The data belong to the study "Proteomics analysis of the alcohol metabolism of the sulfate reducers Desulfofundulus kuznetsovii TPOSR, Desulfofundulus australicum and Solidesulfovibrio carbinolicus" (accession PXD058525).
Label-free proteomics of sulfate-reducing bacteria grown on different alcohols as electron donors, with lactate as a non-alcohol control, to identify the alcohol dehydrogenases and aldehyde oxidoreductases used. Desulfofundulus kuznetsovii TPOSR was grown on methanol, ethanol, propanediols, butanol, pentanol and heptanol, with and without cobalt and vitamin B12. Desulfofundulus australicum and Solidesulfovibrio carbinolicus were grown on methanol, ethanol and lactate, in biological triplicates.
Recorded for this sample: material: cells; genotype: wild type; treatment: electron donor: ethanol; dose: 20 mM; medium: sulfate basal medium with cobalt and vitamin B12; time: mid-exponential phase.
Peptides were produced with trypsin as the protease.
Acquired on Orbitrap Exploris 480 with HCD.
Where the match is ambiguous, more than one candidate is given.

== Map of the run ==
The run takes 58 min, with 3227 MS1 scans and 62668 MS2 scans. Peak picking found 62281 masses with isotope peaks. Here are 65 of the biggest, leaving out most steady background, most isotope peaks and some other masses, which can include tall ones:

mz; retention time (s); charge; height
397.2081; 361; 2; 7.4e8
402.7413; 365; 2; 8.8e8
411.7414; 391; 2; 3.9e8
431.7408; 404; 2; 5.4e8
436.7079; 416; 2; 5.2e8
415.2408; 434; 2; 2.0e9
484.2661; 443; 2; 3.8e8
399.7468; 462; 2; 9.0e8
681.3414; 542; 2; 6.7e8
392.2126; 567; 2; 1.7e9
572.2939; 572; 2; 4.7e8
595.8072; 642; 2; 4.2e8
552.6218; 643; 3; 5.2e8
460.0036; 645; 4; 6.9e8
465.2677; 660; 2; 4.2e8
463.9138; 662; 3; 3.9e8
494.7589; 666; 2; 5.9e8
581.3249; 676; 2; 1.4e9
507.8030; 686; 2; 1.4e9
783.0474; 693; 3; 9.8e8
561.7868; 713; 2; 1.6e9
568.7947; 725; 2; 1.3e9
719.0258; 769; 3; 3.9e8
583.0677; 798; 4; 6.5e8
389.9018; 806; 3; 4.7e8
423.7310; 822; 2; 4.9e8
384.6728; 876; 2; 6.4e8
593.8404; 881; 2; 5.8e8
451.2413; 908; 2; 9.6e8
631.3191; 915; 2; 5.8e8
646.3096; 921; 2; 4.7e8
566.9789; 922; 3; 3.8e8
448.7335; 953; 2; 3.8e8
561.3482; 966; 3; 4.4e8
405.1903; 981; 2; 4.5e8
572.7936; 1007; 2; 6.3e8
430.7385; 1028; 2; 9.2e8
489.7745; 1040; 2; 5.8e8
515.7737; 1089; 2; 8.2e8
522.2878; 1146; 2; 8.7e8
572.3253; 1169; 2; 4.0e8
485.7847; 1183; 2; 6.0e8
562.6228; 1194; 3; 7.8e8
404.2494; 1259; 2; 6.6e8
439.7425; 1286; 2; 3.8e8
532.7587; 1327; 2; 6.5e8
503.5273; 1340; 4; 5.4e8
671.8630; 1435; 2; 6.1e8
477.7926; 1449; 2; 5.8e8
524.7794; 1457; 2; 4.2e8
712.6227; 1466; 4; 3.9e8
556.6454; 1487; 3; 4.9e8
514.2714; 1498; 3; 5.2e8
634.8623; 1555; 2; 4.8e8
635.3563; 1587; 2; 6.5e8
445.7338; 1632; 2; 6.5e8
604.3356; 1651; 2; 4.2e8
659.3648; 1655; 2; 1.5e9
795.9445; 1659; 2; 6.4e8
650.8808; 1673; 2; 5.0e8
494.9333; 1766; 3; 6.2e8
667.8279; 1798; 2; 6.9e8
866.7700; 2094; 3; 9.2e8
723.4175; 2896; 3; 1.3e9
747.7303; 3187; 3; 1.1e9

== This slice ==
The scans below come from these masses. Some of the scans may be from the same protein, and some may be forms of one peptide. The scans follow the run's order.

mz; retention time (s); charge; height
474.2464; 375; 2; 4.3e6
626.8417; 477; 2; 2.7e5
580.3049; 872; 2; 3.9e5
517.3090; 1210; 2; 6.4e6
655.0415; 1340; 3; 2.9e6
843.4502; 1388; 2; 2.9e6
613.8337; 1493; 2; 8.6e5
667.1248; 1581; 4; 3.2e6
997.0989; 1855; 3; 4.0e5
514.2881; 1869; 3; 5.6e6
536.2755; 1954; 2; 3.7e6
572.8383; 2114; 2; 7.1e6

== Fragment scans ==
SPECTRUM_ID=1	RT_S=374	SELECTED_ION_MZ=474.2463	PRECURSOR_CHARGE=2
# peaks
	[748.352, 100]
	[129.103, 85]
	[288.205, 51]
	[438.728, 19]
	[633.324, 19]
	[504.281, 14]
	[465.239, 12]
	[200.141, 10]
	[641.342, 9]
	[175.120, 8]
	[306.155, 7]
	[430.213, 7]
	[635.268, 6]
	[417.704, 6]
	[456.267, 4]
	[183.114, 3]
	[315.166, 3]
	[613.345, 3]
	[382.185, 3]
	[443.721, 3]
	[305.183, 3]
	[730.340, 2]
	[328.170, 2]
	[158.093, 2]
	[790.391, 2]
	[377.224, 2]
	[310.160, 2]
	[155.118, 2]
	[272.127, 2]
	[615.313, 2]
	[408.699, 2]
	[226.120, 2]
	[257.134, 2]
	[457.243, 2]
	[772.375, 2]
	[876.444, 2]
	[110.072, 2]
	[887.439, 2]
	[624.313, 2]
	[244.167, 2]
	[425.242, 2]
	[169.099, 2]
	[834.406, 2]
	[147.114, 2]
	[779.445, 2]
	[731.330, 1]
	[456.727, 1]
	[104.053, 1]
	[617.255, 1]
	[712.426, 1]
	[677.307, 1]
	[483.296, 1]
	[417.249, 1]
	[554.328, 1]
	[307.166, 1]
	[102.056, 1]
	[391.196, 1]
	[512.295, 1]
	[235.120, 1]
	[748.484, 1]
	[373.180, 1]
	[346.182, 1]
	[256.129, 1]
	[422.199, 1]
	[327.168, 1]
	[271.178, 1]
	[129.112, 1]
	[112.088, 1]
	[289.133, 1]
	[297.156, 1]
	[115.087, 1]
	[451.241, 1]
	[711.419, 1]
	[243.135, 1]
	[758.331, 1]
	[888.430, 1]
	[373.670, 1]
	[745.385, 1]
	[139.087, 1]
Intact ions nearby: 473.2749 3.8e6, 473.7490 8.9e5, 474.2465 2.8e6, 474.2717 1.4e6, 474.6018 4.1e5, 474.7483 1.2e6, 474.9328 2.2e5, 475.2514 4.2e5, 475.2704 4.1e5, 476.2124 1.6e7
Ion assignments:
  417.249 y3 +REI
  504.281 y4 +S
  633.324 y5 +E
  748.352 y6 +D
  876.444 y7 +K
  438.728 y7^2
  200.141 b2 +AK
  315.166 b3 +D
  408.699 b7^2
  243.135 y2-H2O
  615.313 y5-H2O
  730.340 y6-H2O
  731.330 y6-NH3
  430.213 y7-NH3^2
  183.114 b2-NH3
  297.156 b3-H2O
  465.239 p-H2O^2
  102.056 Imm-E
  112.088 Imm-R-NH3
Potential peptides:
- AKDESREI (prob. 99%)
Protein: Acyl-CoA synthetase (C3Y92_09050, A0A4P6HLD0, Solidesulfovibrio carbinolicus)

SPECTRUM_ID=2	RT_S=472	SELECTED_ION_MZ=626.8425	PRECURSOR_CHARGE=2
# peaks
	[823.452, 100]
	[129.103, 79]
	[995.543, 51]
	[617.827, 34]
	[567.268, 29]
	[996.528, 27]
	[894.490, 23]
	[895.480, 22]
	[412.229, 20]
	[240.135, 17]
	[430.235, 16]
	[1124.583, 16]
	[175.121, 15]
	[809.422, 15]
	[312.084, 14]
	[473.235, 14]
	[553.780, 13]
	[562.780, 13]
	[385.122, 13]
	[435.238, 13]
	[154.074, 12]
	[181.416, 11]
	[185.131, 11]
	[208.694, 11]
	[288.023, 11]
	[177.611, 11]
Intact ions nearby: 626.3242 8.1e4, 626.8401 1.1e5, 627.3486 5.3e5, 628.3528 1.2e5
Ion assignments:
  175.121 y1 +R
  435.238 y3 +YP
  823.452 y6 +PYK
  412.229 y6^2
  894.490 y7 +A
  995.543 y8 +T
  1124.583 y9 +E
  430.235 b4
  553.780 y9-H2O^2
  240.135 b2-H2O
  617.827 p-H2O^2
Potential peptides:
- KETAPYKYPR (prob. 99%)
Protein: Acyl-CoA synthetase (C3Y92_09050, A0A4P6HLD0, Solidesulfovibrio carbinolicus)

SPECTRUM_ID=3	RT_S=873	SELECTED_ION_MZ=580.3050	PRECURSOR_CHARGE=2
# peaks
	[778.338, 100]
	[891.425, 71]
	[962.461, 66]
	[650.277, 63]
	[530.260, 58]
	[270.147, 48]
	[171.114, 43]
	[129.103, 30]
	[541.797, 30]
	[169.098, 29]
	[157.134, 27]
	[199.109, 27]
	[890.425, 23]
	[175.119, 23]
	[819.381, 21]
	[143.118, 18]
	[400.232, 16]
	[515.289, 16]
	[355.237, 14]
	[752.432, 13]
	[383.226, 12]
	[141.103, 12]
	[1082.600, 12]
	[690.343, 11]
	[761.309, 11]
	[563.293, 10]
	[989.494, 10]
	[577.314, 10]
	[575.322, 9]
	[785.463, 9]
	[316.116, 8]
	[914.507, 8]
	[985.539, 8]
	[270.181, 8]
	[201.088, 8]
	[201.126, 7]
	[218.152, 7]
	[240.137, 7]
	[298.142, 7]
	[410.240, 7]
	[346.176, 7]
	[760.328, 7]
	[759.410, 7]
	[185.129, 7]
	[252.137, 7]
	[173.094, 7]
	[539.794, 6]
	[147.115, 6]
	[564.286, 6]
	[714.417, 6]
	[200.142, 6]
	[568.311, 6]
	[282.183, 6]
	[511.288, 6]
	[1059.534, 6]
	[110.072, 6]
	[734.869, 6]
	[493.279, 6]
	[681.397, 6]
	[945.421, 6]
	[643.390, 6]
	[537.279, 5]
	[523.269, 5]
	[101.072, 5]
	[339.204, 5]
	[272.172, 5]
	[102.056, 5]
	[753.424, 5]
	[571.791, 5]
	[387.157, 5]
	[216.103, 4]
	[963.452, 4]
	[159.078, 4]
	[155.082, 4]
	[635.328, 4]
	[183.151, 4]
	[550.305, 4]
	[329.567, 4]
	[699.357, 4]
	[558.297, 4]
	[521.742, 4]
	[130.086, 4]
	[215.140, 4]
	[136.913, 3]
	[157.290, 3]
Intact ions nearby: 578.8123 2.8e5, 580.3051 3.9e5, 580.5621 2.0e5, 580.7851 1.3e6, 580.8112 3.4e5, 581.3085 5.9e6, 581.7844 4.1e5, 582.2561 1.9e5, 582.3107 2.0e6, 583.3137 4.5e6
Ion assignments:
  175.119 y1 +R
  575.322 y5
  690.343 y6 +D
  819.381 y7 +E
  890.425 y8 +A
  989.494 y9 +V
  171.114 b2 +AV
  270.181 b3 +V
  558.297 y5-NH3
  143.118 a2
  571.791 p-NH3^2
  102.056 Imm-E
Potential peptides:
- AVVAEDSVVDR (prob. 99%)
Protein: Acyl-CoA synthetase (C3Y92_09050, A0A4P6HLD0, Solidesulfovibrio carbinolicus)

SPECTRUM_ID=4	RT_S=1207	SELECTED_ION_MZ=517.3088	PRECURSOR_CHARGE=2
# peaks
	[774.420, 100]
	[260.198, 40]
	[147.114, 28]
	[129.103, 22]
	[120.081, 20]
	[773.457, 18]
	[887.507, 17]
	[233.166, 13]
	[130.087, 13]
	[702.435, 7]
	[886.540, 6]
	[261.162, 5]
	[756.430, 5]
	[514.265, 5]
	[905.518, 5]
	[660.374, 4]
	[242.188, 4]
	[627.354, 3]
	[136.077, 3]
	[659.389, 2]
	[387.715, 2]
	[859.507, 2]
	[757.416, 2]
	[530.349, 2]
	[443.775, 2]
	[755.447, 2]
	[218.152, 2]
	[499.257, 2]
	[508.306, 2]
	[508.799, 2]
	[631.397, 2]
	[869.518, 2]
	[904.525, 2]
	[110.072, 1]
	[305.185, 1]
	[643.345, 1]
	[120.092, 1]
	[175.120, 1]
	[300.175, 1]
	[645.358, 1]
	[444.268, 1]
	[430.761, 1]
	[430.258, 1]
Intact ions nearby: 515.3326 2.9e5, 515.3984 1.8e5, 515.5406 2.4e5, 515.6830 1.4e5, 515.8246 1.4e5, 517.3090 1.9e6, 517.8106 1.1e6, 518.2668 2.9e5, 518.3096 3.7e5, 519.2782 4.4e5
Ion assignments:
  147.114 y1 +K
  260.198 y2 +L
  660.374 y5 +RED
  773.457 y6 +I
  886.540 y7 +L
  443.775 y7^2
  261.162 b2 +FL
  530.349 b4 +IR
  659.389 b5 +E
  774.420 b6 +D
  387.715 b6^2
  887.507 b7 +L
  129.103 y1-H2O
  130.087 y1-NH3
  242.188 y2-H2O
  643.345 y5-NH3
  755.447 y6-H2O
  756.430 y6-NH3
  869.518 y7-NH3
  233.166 a2
  631.397 a5
  859.507 a7
  508.306 p-H2O^2
  508.799 p-NH3^2
  514.265 int(IRED)
  120.081 Imm-F
Potential peptides:
- FLIREDLK (prob. 99%)
Protein: Acyl-CoA synthetase (C3Y92_09050, A0A4P6HLD0, Solidesulfovibrio carbinolicus)

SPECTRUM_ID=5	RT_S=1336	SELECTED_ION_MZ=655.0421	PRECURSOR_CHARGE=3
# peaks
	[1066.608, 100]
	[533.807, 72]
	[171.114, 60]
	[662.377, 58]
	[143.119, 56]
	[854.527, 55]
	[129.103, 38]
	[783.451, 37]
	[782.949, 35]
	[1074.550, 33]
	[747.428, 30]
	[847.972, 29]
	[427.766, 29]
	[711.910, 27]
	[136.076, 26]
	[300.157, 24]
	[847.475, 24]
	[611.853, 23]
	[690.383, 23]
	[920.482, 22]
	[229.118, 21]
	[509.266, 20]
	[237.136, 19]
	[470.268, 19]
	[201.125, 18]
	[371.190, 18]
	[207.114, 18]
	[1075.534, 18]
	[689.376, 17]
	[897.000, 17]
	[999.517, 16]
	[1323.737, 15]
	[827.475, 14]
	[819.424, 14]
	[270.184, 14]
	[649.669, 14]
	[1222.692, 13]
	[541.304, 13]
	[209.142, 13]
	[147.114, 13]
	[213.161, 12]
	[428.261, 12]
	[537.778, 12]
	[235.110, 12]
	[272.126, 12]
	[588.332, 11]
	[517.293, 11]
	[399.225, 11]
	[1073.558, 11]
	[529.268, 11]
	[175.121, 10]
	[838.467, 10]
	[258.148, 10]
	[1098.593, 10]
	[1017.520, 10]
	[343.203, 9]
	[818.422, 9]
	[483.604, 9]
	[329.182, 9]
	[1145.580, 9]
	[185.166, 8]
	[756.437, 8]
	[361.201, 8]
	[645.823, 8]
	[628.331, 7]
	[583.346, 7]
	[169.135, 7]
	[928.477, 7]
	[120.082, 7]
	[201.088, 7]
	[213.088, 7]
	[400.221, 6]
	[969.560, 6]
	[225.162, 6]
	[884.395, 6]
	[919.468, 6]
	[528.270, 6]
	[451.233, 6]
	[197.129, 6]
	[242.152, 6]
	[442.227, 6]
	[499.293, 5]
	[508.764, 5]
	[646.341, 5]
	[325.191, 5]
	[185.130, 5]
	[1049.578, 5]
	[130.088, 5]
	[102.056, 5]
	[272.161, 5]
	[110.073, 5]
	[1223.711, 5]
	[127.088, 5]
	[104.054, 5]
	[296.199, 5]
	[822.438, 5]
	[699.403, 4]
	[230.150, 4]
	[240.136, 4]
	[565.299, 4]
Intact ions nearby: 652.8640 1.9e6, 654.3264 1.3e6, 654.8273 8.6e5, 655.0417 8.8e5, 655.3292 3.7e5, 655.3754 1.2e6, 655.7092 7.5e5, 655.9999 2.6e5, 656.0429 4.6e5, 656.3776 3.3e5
Ion assignments:
  147.114 y1 +K
  854.527 y8
  427.766 y8^2
  969.560 y9 +D
  1066.608 y10 +P
  533.807 y10^2
  583.346 y11^2 +V
  1222.692 y12 +G
  611.853 y12^2
  1323.737 y13 +T
  662.377 y13^2
  711.910 y14^2 +V
  747.428 y15^2 +A
  782.949 y16^2 +A
  847.475 y17^2 +E
  897.000 y18^2 +V
  171.114 b2 +AV
  270.184 b3 +V
  399.225 b4 +E
  470.268 b5 +A
  541.304 b6 +A
  129.103 y1-H2O
  130.088 y1-NH3
  428.261 y4-NH3
  1049.578 y10-NH3
  838.467 y17-H2O^2
  143.119 a2
  169.135 int(VP-CO)
  197.129 int(VP)
  201.088 int(EA)
  201.125 int(VT)
  213.088 int(PD)
  229.118 int(VE)
  240.136 int(VTG-H2O)
  242.152 int(AAV)
  258.148 int(VTG)
  272.126 int(EAA)
  272.161 int(AVT)
  300.157 int(VEA)
  329.182 int(AVTG)
  102.056 Imm-E
  783.451 y16^2 M+1
  847.972 y17^2 M+1
Potential peptides:
- AVVEAAVTGVPDPVRGQAVK (prob. 99%)
Protein: Acyl-CoA synthetase (C3Y92_09050, A0A4P6HLD0, Solidesulfovibrio carbinolicus)
Probably co-isolated: YAGPTETAGVWR, charge 2, m/z 654.33; its peaks: y1 175.121, b2 235.110, y2 361.201, y4 517.293, y5 588.332, y6 689.376, y7 818.422, y8 919.468

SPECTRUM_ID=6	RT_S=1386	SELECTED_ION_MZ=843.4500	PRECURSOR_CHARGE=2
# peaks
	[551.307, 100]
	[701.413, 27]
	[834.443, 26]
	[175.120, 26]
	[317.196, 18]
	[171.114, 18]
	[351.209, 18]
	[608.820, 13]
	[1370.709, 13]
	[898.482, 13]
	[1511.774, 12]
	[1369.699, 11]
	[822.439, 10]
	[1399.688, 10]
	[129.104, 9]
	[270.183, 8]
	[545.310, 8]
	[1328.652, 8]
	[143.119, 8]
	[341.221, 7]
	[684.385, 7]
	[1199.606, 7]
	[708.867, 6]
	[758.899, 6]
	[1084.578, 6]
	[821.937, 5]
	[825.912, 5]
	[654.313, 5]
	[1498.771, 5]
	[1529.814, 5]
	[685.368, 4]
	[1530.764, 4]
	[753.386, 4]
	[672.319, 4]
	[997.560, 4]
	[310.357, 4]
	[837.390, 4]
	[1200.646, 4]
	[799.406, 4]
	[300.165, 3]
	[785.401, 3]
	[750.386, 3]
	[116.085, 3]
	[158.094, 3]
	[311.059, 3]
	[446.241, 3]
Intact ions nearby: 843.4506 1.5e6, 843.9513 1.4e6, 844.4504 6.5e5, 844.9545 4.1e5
Relative to scan 3, the neutral mass is about 526.29 Da heavier. Shared peaks include scan 3's b2, b3 and y1.
Ion assignments:
  175.120 y1 +R
  317.196 y3 +AA
  446.241 y4 +E
  545.310 y5 +V
  701.413 y6 +R
  551.307 y10^2
  608.820 y11^2 +D
  708.867 y13^2 +AE
  171.114 b2 +AV
  270.183 b3 +V
  341.221 b4 +A
  672.319 b7 +EDS
  1369.699 b13
  685.368 b13^2
  1511.774 b15 +AA
  158.094 y1-NH3
  300.165 y3-NH3
  684.385 y6-NH3
  799.406 y7-NH3
  898.482 y8-NH3
  997.560 y9-NH3
  1084.578 y10-NH3
  1199.606 y11-NH3
  1328.652 y12-NH3
  1399.688 y13-NH3
  1498.771 y14-NH3
  654.313 b7-H2O
  753.386 b8-H2O
  143.119 a2
  834.443 p-H2O^2
  1370.709 b13 M+1
Potential peptides:
- AVVAEDSVVDRVEAAR (prob. 99%)
Protein: Acyl-CoA synthetase (C3Y92_09050, A0A4P6HLD0, Solidesulfovibrio carbinolicus)

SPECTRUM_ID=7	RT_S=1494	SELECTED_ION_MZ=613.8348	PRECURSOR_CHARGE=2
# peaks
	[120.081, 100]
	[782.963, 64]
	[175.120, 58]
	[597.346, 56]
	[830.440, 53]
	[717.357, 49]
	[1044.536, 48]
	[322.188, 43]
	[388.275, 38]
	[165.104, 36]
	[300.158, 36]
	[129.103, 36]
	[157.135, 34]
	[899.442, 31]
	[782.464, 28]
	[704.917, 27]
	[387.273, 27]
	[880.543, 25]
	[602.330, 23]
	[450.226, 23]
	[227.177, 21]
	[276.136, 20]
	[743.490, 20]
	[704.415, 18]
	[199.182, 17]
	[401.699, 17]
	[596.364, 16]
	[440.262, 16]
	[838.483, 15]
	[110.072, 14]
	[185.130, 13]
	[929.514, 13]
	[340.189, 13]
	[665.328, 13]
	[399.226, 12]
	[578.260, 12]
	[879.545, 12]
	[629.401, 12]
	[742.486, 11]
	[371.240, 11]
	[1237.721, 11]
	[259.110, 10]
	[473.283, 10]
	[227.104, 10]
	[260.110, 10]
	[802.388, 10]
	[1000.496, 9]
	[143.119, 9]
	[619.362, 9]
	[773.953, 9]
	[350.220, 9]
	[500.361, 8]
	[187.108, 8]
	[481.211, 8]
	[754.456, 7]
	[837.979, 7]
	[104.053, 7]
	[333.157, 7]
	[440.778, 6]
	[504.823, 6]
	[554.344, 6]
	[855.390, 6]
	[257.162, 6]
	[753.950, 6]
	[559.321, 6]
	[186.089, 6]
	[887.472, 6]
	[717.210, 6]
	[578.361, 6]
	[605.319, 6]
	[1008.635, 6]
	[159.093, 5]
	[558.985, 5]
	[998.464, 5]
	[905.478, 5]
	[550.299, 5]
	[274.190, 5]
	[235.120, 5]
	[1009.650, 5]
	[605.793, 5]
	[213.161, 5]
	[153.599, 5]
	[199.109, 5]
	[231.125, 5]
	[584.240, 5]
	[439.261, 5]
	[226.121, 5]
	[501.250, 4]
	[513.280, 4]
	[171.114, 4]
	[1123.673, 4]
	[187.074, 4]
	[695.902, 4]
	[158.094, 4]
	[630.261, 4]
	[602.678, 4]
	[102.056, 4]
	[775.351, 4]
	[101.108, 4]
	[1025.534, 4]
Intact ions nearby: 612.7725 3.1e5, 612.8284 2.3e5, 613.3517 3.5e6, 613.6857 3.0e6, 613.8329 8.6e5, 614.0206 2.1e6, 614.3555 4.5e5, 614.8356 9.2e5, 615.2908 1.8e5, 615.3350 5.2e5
Ion assignments:
  175.120 y1 +R
  322.188 y2 +F
  550.299 y4 +ID
  665.328 y5 +D
  802.388 y6 +H
  401.699 y6^2
  899.442 y7 +P
  450.226 y7^2
  1000.496 y8 +T
  227.177 b2 +LL
  905.478 b8
  158.094 y1-NH3
  887.472 b8-H2O
  199.182 a2
  605.319 p-NH3^2
  578.260 int(PHDID)
  110.072 Imm-H
  120.081 Imm-F
Potential peptides:
- LLTPHDIDFR (prob. 99%)
Protein: Acyl-CoA synthetase (C3Y92_09050, A0A4P6HLD0, Solidesulfovibrio carbinolicus)

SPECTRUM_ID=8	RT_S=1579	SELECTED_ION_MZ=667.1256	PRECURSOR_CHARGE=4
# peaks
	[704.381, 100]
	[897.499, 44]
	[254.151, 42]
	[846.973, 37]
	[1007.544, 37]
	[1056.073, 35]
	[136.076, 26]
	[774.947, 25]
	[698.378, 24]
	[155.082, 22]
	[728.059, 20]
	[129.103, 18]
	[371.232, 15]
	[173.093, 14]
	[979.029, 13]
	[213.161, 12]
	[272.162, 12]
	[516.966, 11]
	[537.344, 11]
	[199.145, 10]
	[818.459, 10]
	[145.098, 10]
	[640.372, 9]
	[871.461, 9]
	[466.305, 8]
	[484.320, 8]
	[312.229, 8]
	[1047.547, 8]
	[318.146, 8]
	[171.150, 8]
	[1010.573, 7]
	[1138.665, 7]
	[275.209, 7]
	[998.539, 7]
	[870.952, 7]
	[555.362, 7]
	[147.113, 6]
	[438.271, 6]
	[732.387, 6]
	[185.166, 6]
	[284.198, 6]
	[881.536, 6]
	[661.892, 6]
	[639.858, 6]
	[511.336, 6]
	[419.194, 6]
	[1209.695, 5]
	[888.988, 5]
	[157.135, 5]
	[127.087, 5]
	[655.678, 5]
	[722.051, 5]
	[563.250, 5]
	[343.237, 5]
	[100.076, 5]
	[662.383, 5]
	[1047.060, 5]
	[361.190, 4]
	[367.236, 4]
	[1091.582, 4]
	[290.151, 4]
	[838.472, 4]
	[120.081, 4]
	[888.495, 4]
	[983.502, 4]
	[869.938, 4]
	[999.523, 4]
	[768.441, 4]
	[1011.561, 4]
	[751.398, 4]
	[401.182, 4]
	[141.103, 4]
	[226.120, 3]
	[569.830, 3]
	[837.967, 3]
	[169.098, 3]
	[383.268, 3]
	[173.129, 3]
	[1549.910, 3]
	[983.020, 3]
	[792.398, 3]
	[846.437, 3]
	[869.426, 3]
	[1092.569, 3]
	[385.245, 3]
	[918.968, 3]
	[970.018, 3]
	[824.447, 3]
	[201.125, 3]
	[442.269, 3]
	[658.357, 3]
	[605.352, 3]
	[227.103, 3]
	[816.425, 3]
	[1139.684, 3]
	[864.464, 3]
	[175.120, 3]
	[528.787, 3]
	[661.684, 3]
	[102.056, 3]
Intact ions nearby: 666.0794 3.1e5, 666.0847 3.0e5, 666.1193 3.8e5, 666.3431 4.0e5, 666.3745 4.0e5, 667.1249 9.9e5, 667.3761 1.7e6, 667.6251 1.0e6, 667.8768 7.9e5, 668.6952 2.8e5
Ion assignments:
  147.113 y1 +K
  275.209 y2 +K
  511.336 y4 +HV
  640.372 y5 +E
  768.441 y6 +Q
  881.536 y7 +L
  1010.573 y8 +E
  1138.665 y9 +K
  569.830 y9^2
  1209.695 y10 +A
  605.352 y10^2
  661.892 y11^2 +L
  774.947 y13^2 +PE
  516.966 y13^3
  818.459 y14^2 +S
  846.973 y15^2 +G
  897.499 y16^2 +T
  979.029 y17^2 +Y
  1007.544 y18^2 +G
  1056.073 y19^2 +P
  704.381 y19^3
  1091.582 y20^2 +A
  728.059 y20^3
  173.093 b2 +AT
  272.162 b3 +V
  371.232 b4 +V
  484.320 b5 +L
  555.362 b6 +A
  129.103 y1-H2O
  837.967 y15-H2O^2
  838.472 y15-NH3^2
  888.495 y16-H2O^2
  888.988 y16-NH3^2
  970.018 y17-H2O^2
  998.539 y18-H2O^2
  1047.060 y19-H2O^2
  1047.547 y19-NH3^2
  155.082 b2-H2O
  254.151 b3-H2O
  466.305 b5-H2O
  537.344 b6-H2O
  145.098 a2
  343.237 a4
  141.103 int(AP-CO)
  169.098 int(AP)
  171.150 int(VV-CO)
  173.129 int(TV-CO)
  185.166 int(VL-CO)
  199.145 int(VV)
  201.125 int(TV)
  213.161 int(VL)
  226.120 int(APG)
  227.103 int(PE)
  284.198 int(VLA)
  312.229 int(VVL)
  318.146 int(PGY)
  383.268 int(VVLA)
  419.194 int(PGYT)
  442.269 int(ELAK)
  563.250 int(PGYTGS)
  102.056 Imm-E
  136.076 Imm-Y
Potential peptides:
- ATVVLAPGYTGSPELAKELQEHVKK (prob. 99%)
Protein: Acyl-CoA synthetase (C3Y92_09050, A0A4P6HLD0, Solidesulfovibrio carbinolicus)

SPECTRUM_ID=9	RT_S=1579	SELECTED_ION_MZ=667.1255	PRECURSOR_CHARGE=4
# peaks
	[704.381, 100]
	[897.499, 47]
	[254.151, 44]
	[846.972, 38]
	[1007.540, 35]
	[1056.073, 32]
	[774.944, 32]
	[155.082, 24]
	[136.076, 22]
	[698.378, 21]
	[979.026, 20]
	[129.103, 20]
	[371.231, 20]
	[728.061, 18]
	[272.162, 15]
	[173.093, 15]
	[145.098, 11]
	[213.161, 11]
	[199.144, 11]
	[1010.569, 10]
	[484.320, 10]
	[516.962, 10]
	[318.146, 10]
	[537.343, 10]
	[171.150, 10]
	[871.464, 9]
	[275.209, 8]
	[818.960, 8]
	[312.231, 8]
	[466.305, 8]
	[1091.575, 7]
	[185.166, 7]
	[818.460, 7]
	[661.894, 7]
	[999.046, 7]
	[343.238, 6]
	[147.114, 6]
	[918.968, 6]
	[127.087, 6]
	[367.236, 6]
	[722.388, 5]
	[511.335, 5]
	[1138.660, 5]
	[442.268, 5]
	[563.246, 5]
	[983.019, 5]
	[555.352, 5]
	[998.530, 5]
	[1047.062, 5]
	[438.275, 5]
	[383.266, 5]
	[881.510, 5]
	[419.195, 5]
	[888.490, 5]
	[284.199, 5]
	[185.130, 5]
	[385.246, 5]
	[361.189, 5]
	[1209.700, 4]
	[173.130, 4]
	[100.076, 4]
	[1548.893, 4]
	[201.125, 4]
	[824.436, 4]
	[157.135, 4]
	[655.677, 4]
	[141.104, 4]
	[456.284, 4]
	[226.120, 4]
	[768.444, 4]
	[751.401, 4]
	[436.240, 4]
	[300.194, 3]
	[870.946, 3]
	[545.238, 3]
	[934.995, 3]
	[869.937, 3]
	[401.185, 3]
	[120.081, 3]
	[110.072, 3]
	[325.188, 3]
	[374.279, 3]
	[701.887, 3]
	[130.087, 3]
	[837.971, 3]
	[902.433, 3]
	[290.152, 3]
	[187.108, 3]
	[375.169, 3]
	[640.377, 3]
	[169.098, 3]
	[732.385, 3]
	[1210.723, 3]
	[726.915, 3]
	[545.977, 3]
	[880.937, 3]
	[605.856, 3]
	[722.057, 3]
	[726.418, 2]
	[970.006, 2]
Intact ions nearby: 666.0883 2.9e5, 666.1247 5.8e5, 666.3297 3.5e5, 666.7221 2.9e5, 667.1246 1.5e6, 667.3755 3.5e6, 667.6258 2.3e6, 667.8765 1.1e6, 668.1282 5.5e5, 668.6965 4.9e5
The same precursor as scan 8 and at about the same time. Shared peaks include that scan's y15^2, y16^2, y17^2, y18^2, y19^2, y19^3, y20^2 and y20^3.
Ion assignments:
  147.114 y1 +K
  275.209 y2 +K
  374.279 y3 +V
  511.335 y4 +H
  640.377 y5 +E
  768.444 y6 +Q
  881.510 y7 +L
  1010.569 y8 +E
  1138.660 y9 +K
  1209.700 y10 +A
  661.894 y11^2 +L
  726.418 y12^2 +E
  1548.893 y13 +P
  774.944 y13^2
  516.962 y13^3
  818.460 y14^2 +S
  545.977 y14^3
  846.972 y15^2 +G
  897.499 y16^2 +T
  979.026 y17^2 +Y
  1007.540 y18^2 +G
  1056.073 y19^2 +P
  704.381 y19^3
  1091.575 y20^2 +A
  728.061 y20^3
  173.093 b2 +AT
  272.162 b3 +V
  371.231 b4 +V
  484.320 b5 +L
  555.352 b6 +A
  129.103 y1-H2O
  130.087 y1-NH3
  751.401 y6-NH3
  837.971 y15-H2O^2
  888.490 y16-H2O^2
  998.530 y18-H2O^2
  1047.062 y19-H2O^2
  155.082 b2-H2O
  254.151 b3-H2O
  466.305 b5-H2O
  537.343 b6-H2O
  145.098 a2
  343.238 a4
  141.104 int(AP-CO)
  157.135 int(LA-CO)
  169.098 int(AP)
  171.150 int(VV-CO)
  173.130 int(TV-CO)
  185.130 int(LA)
  185.166 int(VL-CO)
  199.144 int(VV)
  201.125 int(TV)
  213.161 int(VL)
  226.120 int(APG)
  284.199 int(VLA)
  300.194 int(TVV)
  312.231 int(VVL)
  318.146 int(PGY)
  383.266 int(VVLA)
  419.195 int(PGYT)
  442.268 int(ELAK)
  563.246 int(PGYTGS)
  110.072 Imm-H
  136.076 Imm-Y
  726.915 y12^2 M+1
  818.960 y14^2 M+1
Potential peptides:
- ATVVLAPGYTGSPELAKELQEHVKK (prob. 99%)
Protein: Acyl-CoA synthetase (C3Y92_09050, A0A4P6HLD0, Solidesulfovibrio carbinolicus)

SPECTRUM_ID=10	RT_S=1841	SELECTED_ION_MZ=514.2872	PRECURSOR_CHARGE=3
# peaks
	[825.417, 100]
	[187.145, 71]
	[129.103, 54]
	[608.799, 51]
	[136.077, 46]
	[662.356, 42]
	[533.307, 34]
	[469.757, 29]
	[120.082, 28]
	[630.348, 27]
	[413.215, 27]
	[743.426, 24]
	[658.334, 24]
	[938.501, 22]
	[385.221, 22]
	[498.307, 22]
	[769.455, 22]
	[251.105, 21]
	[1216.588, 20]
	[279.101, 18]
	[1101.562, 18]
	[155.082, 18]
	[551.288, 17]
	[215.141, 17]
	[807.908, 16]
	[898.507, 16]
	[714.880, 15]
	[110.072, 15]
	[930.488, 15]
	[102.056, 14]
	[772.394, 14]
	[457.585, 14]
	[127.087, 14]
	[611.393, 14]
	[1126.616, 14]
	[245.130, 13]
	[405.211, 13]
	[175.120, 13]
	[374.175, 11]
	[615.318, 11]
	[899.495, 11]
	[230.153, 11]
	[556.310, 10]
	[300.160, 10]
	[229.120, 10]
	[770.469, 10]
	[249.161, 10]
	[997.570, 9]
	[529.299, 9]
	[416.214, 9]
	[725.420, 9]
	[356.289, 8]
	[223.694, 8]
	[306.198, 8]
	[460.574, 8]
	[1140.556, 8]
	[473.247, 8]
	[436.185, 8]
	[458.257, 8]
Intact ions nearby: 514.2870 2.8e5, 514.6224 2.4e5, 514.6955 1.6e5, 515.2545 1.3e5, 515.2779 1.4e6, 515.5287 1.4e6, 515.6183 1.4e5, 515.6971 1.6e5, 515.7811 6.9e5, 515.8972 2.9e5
Ion assignments:
  385.221 y3 +THK
  498.307 y4 +I
  611.393 y5 +L
  306.198 y5^2
  769.455 y7 +SA
  898.507 y8 +E
  997.570 y9 +V
  1126.616 y10 +E
  457.585 y12^3 +PF
  772.394 b7
  129.103 y1-H2O
  102.056 Imm-E
  110.072 Imm-H
  120.082 Imm-F
Potential peptides:
- IGPFEVESALITHK (prob. 99%)
Protein: Acyl-CoA synthetase (C3Y92_09050, A0A4P6HLD0, Solidesulfovibrio carbinolicus)
Probably co-isolated: TLTKADIVDYIYEKTER, charge 4, m/z 515.28; its peaks: y1 175.120, b2 215.141, y3 405.211, y4 533.307, b6 630.348, y6 825.417, y7 938.501, y8 1101.562, y9 1216.588

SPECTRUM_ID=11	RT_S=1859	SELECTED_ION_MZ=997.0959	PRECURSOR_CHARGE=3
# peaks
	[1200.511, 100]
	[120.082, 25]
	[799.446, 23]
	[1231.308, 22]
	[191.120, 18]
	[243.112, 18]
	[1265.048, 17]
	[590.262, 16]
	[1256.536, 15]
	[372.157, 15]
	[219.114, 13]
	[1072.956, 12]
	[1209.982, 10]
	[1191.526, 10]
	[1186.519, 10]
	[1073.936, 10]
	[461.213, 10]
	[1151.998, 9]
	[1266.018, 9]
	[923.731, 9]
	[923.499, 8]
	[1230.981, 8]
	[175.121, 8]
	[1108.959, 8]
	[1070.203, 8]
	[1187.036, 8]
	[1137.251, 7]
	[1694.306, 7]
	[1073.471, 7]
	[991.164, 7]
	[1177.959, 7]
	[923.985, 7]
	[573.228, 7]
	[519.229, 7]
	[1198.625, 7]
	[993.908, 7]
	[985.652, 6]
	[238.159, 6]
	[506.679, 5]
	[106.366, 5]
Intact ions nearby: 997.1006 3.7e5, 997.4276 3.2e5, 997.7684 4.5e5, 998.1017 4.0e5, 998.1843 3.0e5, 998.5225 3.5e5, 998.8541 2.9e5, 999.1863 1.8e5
Ion assignments: nothing assigned
Potential peptides: unknown

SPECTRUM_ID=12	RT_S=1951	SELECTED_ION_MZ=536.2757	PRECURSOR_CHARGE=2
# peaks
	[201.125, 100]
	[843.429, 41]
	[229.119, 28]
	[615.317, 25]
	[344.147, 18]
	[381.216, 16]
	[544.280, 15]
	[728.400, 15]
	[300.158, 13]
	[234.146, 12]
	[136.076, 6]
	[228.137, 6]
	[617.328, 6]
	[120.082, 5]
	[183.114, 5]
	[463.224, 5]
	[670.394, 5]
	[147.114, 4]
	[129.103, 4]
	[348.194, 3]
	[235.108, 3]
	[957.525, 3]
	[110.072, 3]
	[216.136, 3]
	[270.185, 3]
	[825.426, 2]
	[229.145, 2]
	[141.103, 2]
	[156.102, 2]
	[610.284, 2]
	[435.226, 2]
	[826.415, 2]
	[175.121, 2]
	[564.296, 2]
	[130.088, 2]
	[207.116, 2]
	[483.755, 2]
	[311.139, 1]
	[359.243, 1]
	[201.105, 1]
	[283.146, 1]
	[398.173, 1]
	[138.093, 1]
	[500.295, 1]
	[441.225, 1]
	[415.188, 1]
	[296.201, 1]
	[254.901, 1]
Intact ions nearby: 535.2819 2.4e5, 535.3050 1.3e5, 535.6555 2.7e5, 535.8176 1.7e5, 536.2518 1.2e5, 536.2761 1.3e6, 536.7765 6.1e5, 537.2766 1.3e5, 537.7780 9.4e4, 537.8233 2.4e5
Ion assignments:
  147.114 y1 +K
  234.146 y2 +S
  381.216 y3 +F
  544.280 y4 +Y
  615.317 y5 +A
  728.400 y6 +L
  843.429 y7 +D
  229.119 b2 +DL
  344.147 b3 +D
  129.103 y1-H2O
  130.088 y1-NH3
  216.136 y2-H2O
  825.426 y7-H2O
  201.125 a2
  235.108 int(AY)
  283.146 int(YF-CO)
  300.158 int(DLA)
  311.139 int(YF)
  348.194 int(LAY)
  398.173 int(YFS)
  463.224 int(DLAY)
  120.082 Imm-F
  136.076 Imm-Y
Potential peptides:
- DLDLAYFSK (prob. 99%)
Protein: Acyl-CoA synthetase (C3Y92_09050, A0A4P6HLD0, Solidesulfovibrio carbinolicus)

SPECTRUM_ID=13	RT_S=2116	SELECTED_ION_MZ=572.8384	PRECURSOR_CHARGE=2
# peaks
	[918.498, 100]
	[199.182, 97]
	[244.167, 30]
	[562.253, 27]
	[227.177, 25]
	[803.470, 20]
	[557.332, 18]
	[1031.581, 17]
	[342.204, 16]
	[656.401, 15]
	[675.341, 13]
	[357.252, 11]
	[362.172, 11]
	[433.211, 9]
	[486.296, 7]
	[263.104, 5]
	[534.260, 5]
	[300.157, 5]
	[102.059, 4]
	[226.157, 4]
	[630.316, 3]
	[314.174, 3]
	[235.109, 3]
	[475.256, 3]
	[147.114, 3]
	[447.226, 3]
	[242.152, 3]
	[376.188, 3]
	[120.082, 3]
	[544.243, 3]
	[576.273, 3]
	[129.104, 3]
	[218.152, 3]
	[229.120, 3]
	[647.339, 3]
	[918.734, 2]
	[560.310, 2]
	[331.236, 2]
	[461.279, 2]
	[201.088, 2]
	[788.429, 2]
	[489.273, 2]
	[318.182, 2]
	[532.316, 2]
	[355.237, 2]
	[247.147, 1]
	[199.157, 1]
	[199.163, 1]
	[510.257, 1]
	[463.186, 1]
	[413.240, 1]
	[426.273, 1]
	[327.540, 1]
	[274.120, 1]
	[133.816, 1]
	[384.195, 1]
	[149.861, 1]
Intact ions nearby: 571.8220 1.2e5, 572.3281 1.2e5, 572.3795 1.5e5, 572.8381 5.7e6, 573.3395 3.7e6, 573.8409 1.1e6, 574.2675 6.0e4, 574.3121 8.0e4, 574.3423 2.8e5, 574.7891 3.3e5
Ion assignments:
  147.114 y1 +K
  244.167 y2 +P
  357.252 y3 +L
  486.296 y4 +E
  557.332 y5 +A
  656.401 y6 +V
  803.470 y7 +F
  918.498 y8 +D
  1031.581 y9 +I
  227.177 b2 +II
  342.204 b3 +D
  489.273 b4 +F
  788.429 b7 +VAE
  129.104 y1-H2O
  226.157 y2-H2O
  199.182 a2
  461.279 a4
  201.088 int(AE)
  229.120 int(ID)
  235.109 int(DF-CO)
  247.147 int(FV)
  263.104 int(DF)
  300.157 int(VAE)
  314.174 int(AEL)
  318.182 int(FVA)
  362.172 int(DFV)
  376.188 int(IDF)
  413.240 int(VAEL)
  433.211 int(DFVA)
  447.226 int(FVAE)
  475.256 int(IDFV)
  120.082 Imm-F
Potential peptides:
- IIDFVAELPK (prob. 99%)
Protein: Acyl-CoA synthetase (C3Y92_09050, A0A4P6HLD0, Solidesulfovibrio carbinolicus)

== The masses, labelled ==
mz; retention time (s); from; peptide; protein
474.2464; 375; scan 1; AKDESREI; Acyl-CoA synthetase (A0A4P6HLD0)
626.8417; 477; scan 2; KETAPYKYPR; Acyl-CoA synthetase (A0A4P6HLD0)
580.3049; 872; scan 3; AVVAEDSVVDR; Acyl-CoA synthetase (A0A4P6HLD0)
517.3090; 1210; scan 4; FLIREDLK; Acyl-CoA synthetase (A0A4P6HLD0)
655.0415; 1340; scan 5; AVVEAAVTGVPDPVRGQAVK; Acyl-CoA synthetase (A0A4P6HLD0)
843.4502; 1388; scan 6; AVVAEDSVVDRVEAAR; Acyl-CoA synthetase (A0A4P6HLD0)
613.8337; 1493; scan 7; LLTPHDIDFR; Acyl-CoA synthetase (A0A4P6HLD0)
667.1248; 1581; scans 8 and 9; ATVVLAPGYTGSPELAKELQEHVKK; Acyl-CoA synthetase (A0A4P6HLD0)
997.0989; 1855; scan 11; unlabelled; -
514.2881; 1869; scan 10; IGPFEVESALITHK; Acyl-CoA synthetase (A0A4P6HLD0)
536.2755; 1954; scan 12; DLDLAYFSK; Acyl-CoA synthetase (A0A4P6HLD0)
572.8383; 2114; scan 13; IIDFVAELPK; Acyl-CoA synthetase (A0A4P6HLD0)

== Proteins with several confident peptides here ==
- Scans 1, 2, 3, 4, 5, 6, 7, 8, 9, 10, 12 and 13: 11 peptides of Acyl-CoA synthetase (C3Y92_09050, A0A4P6HLD0, Solidesulfovibrio carbinolicus). These scans cover residues 57-65, 115-124, 132-147, 297-304, 453-530 and 543-550 of its 550 residues.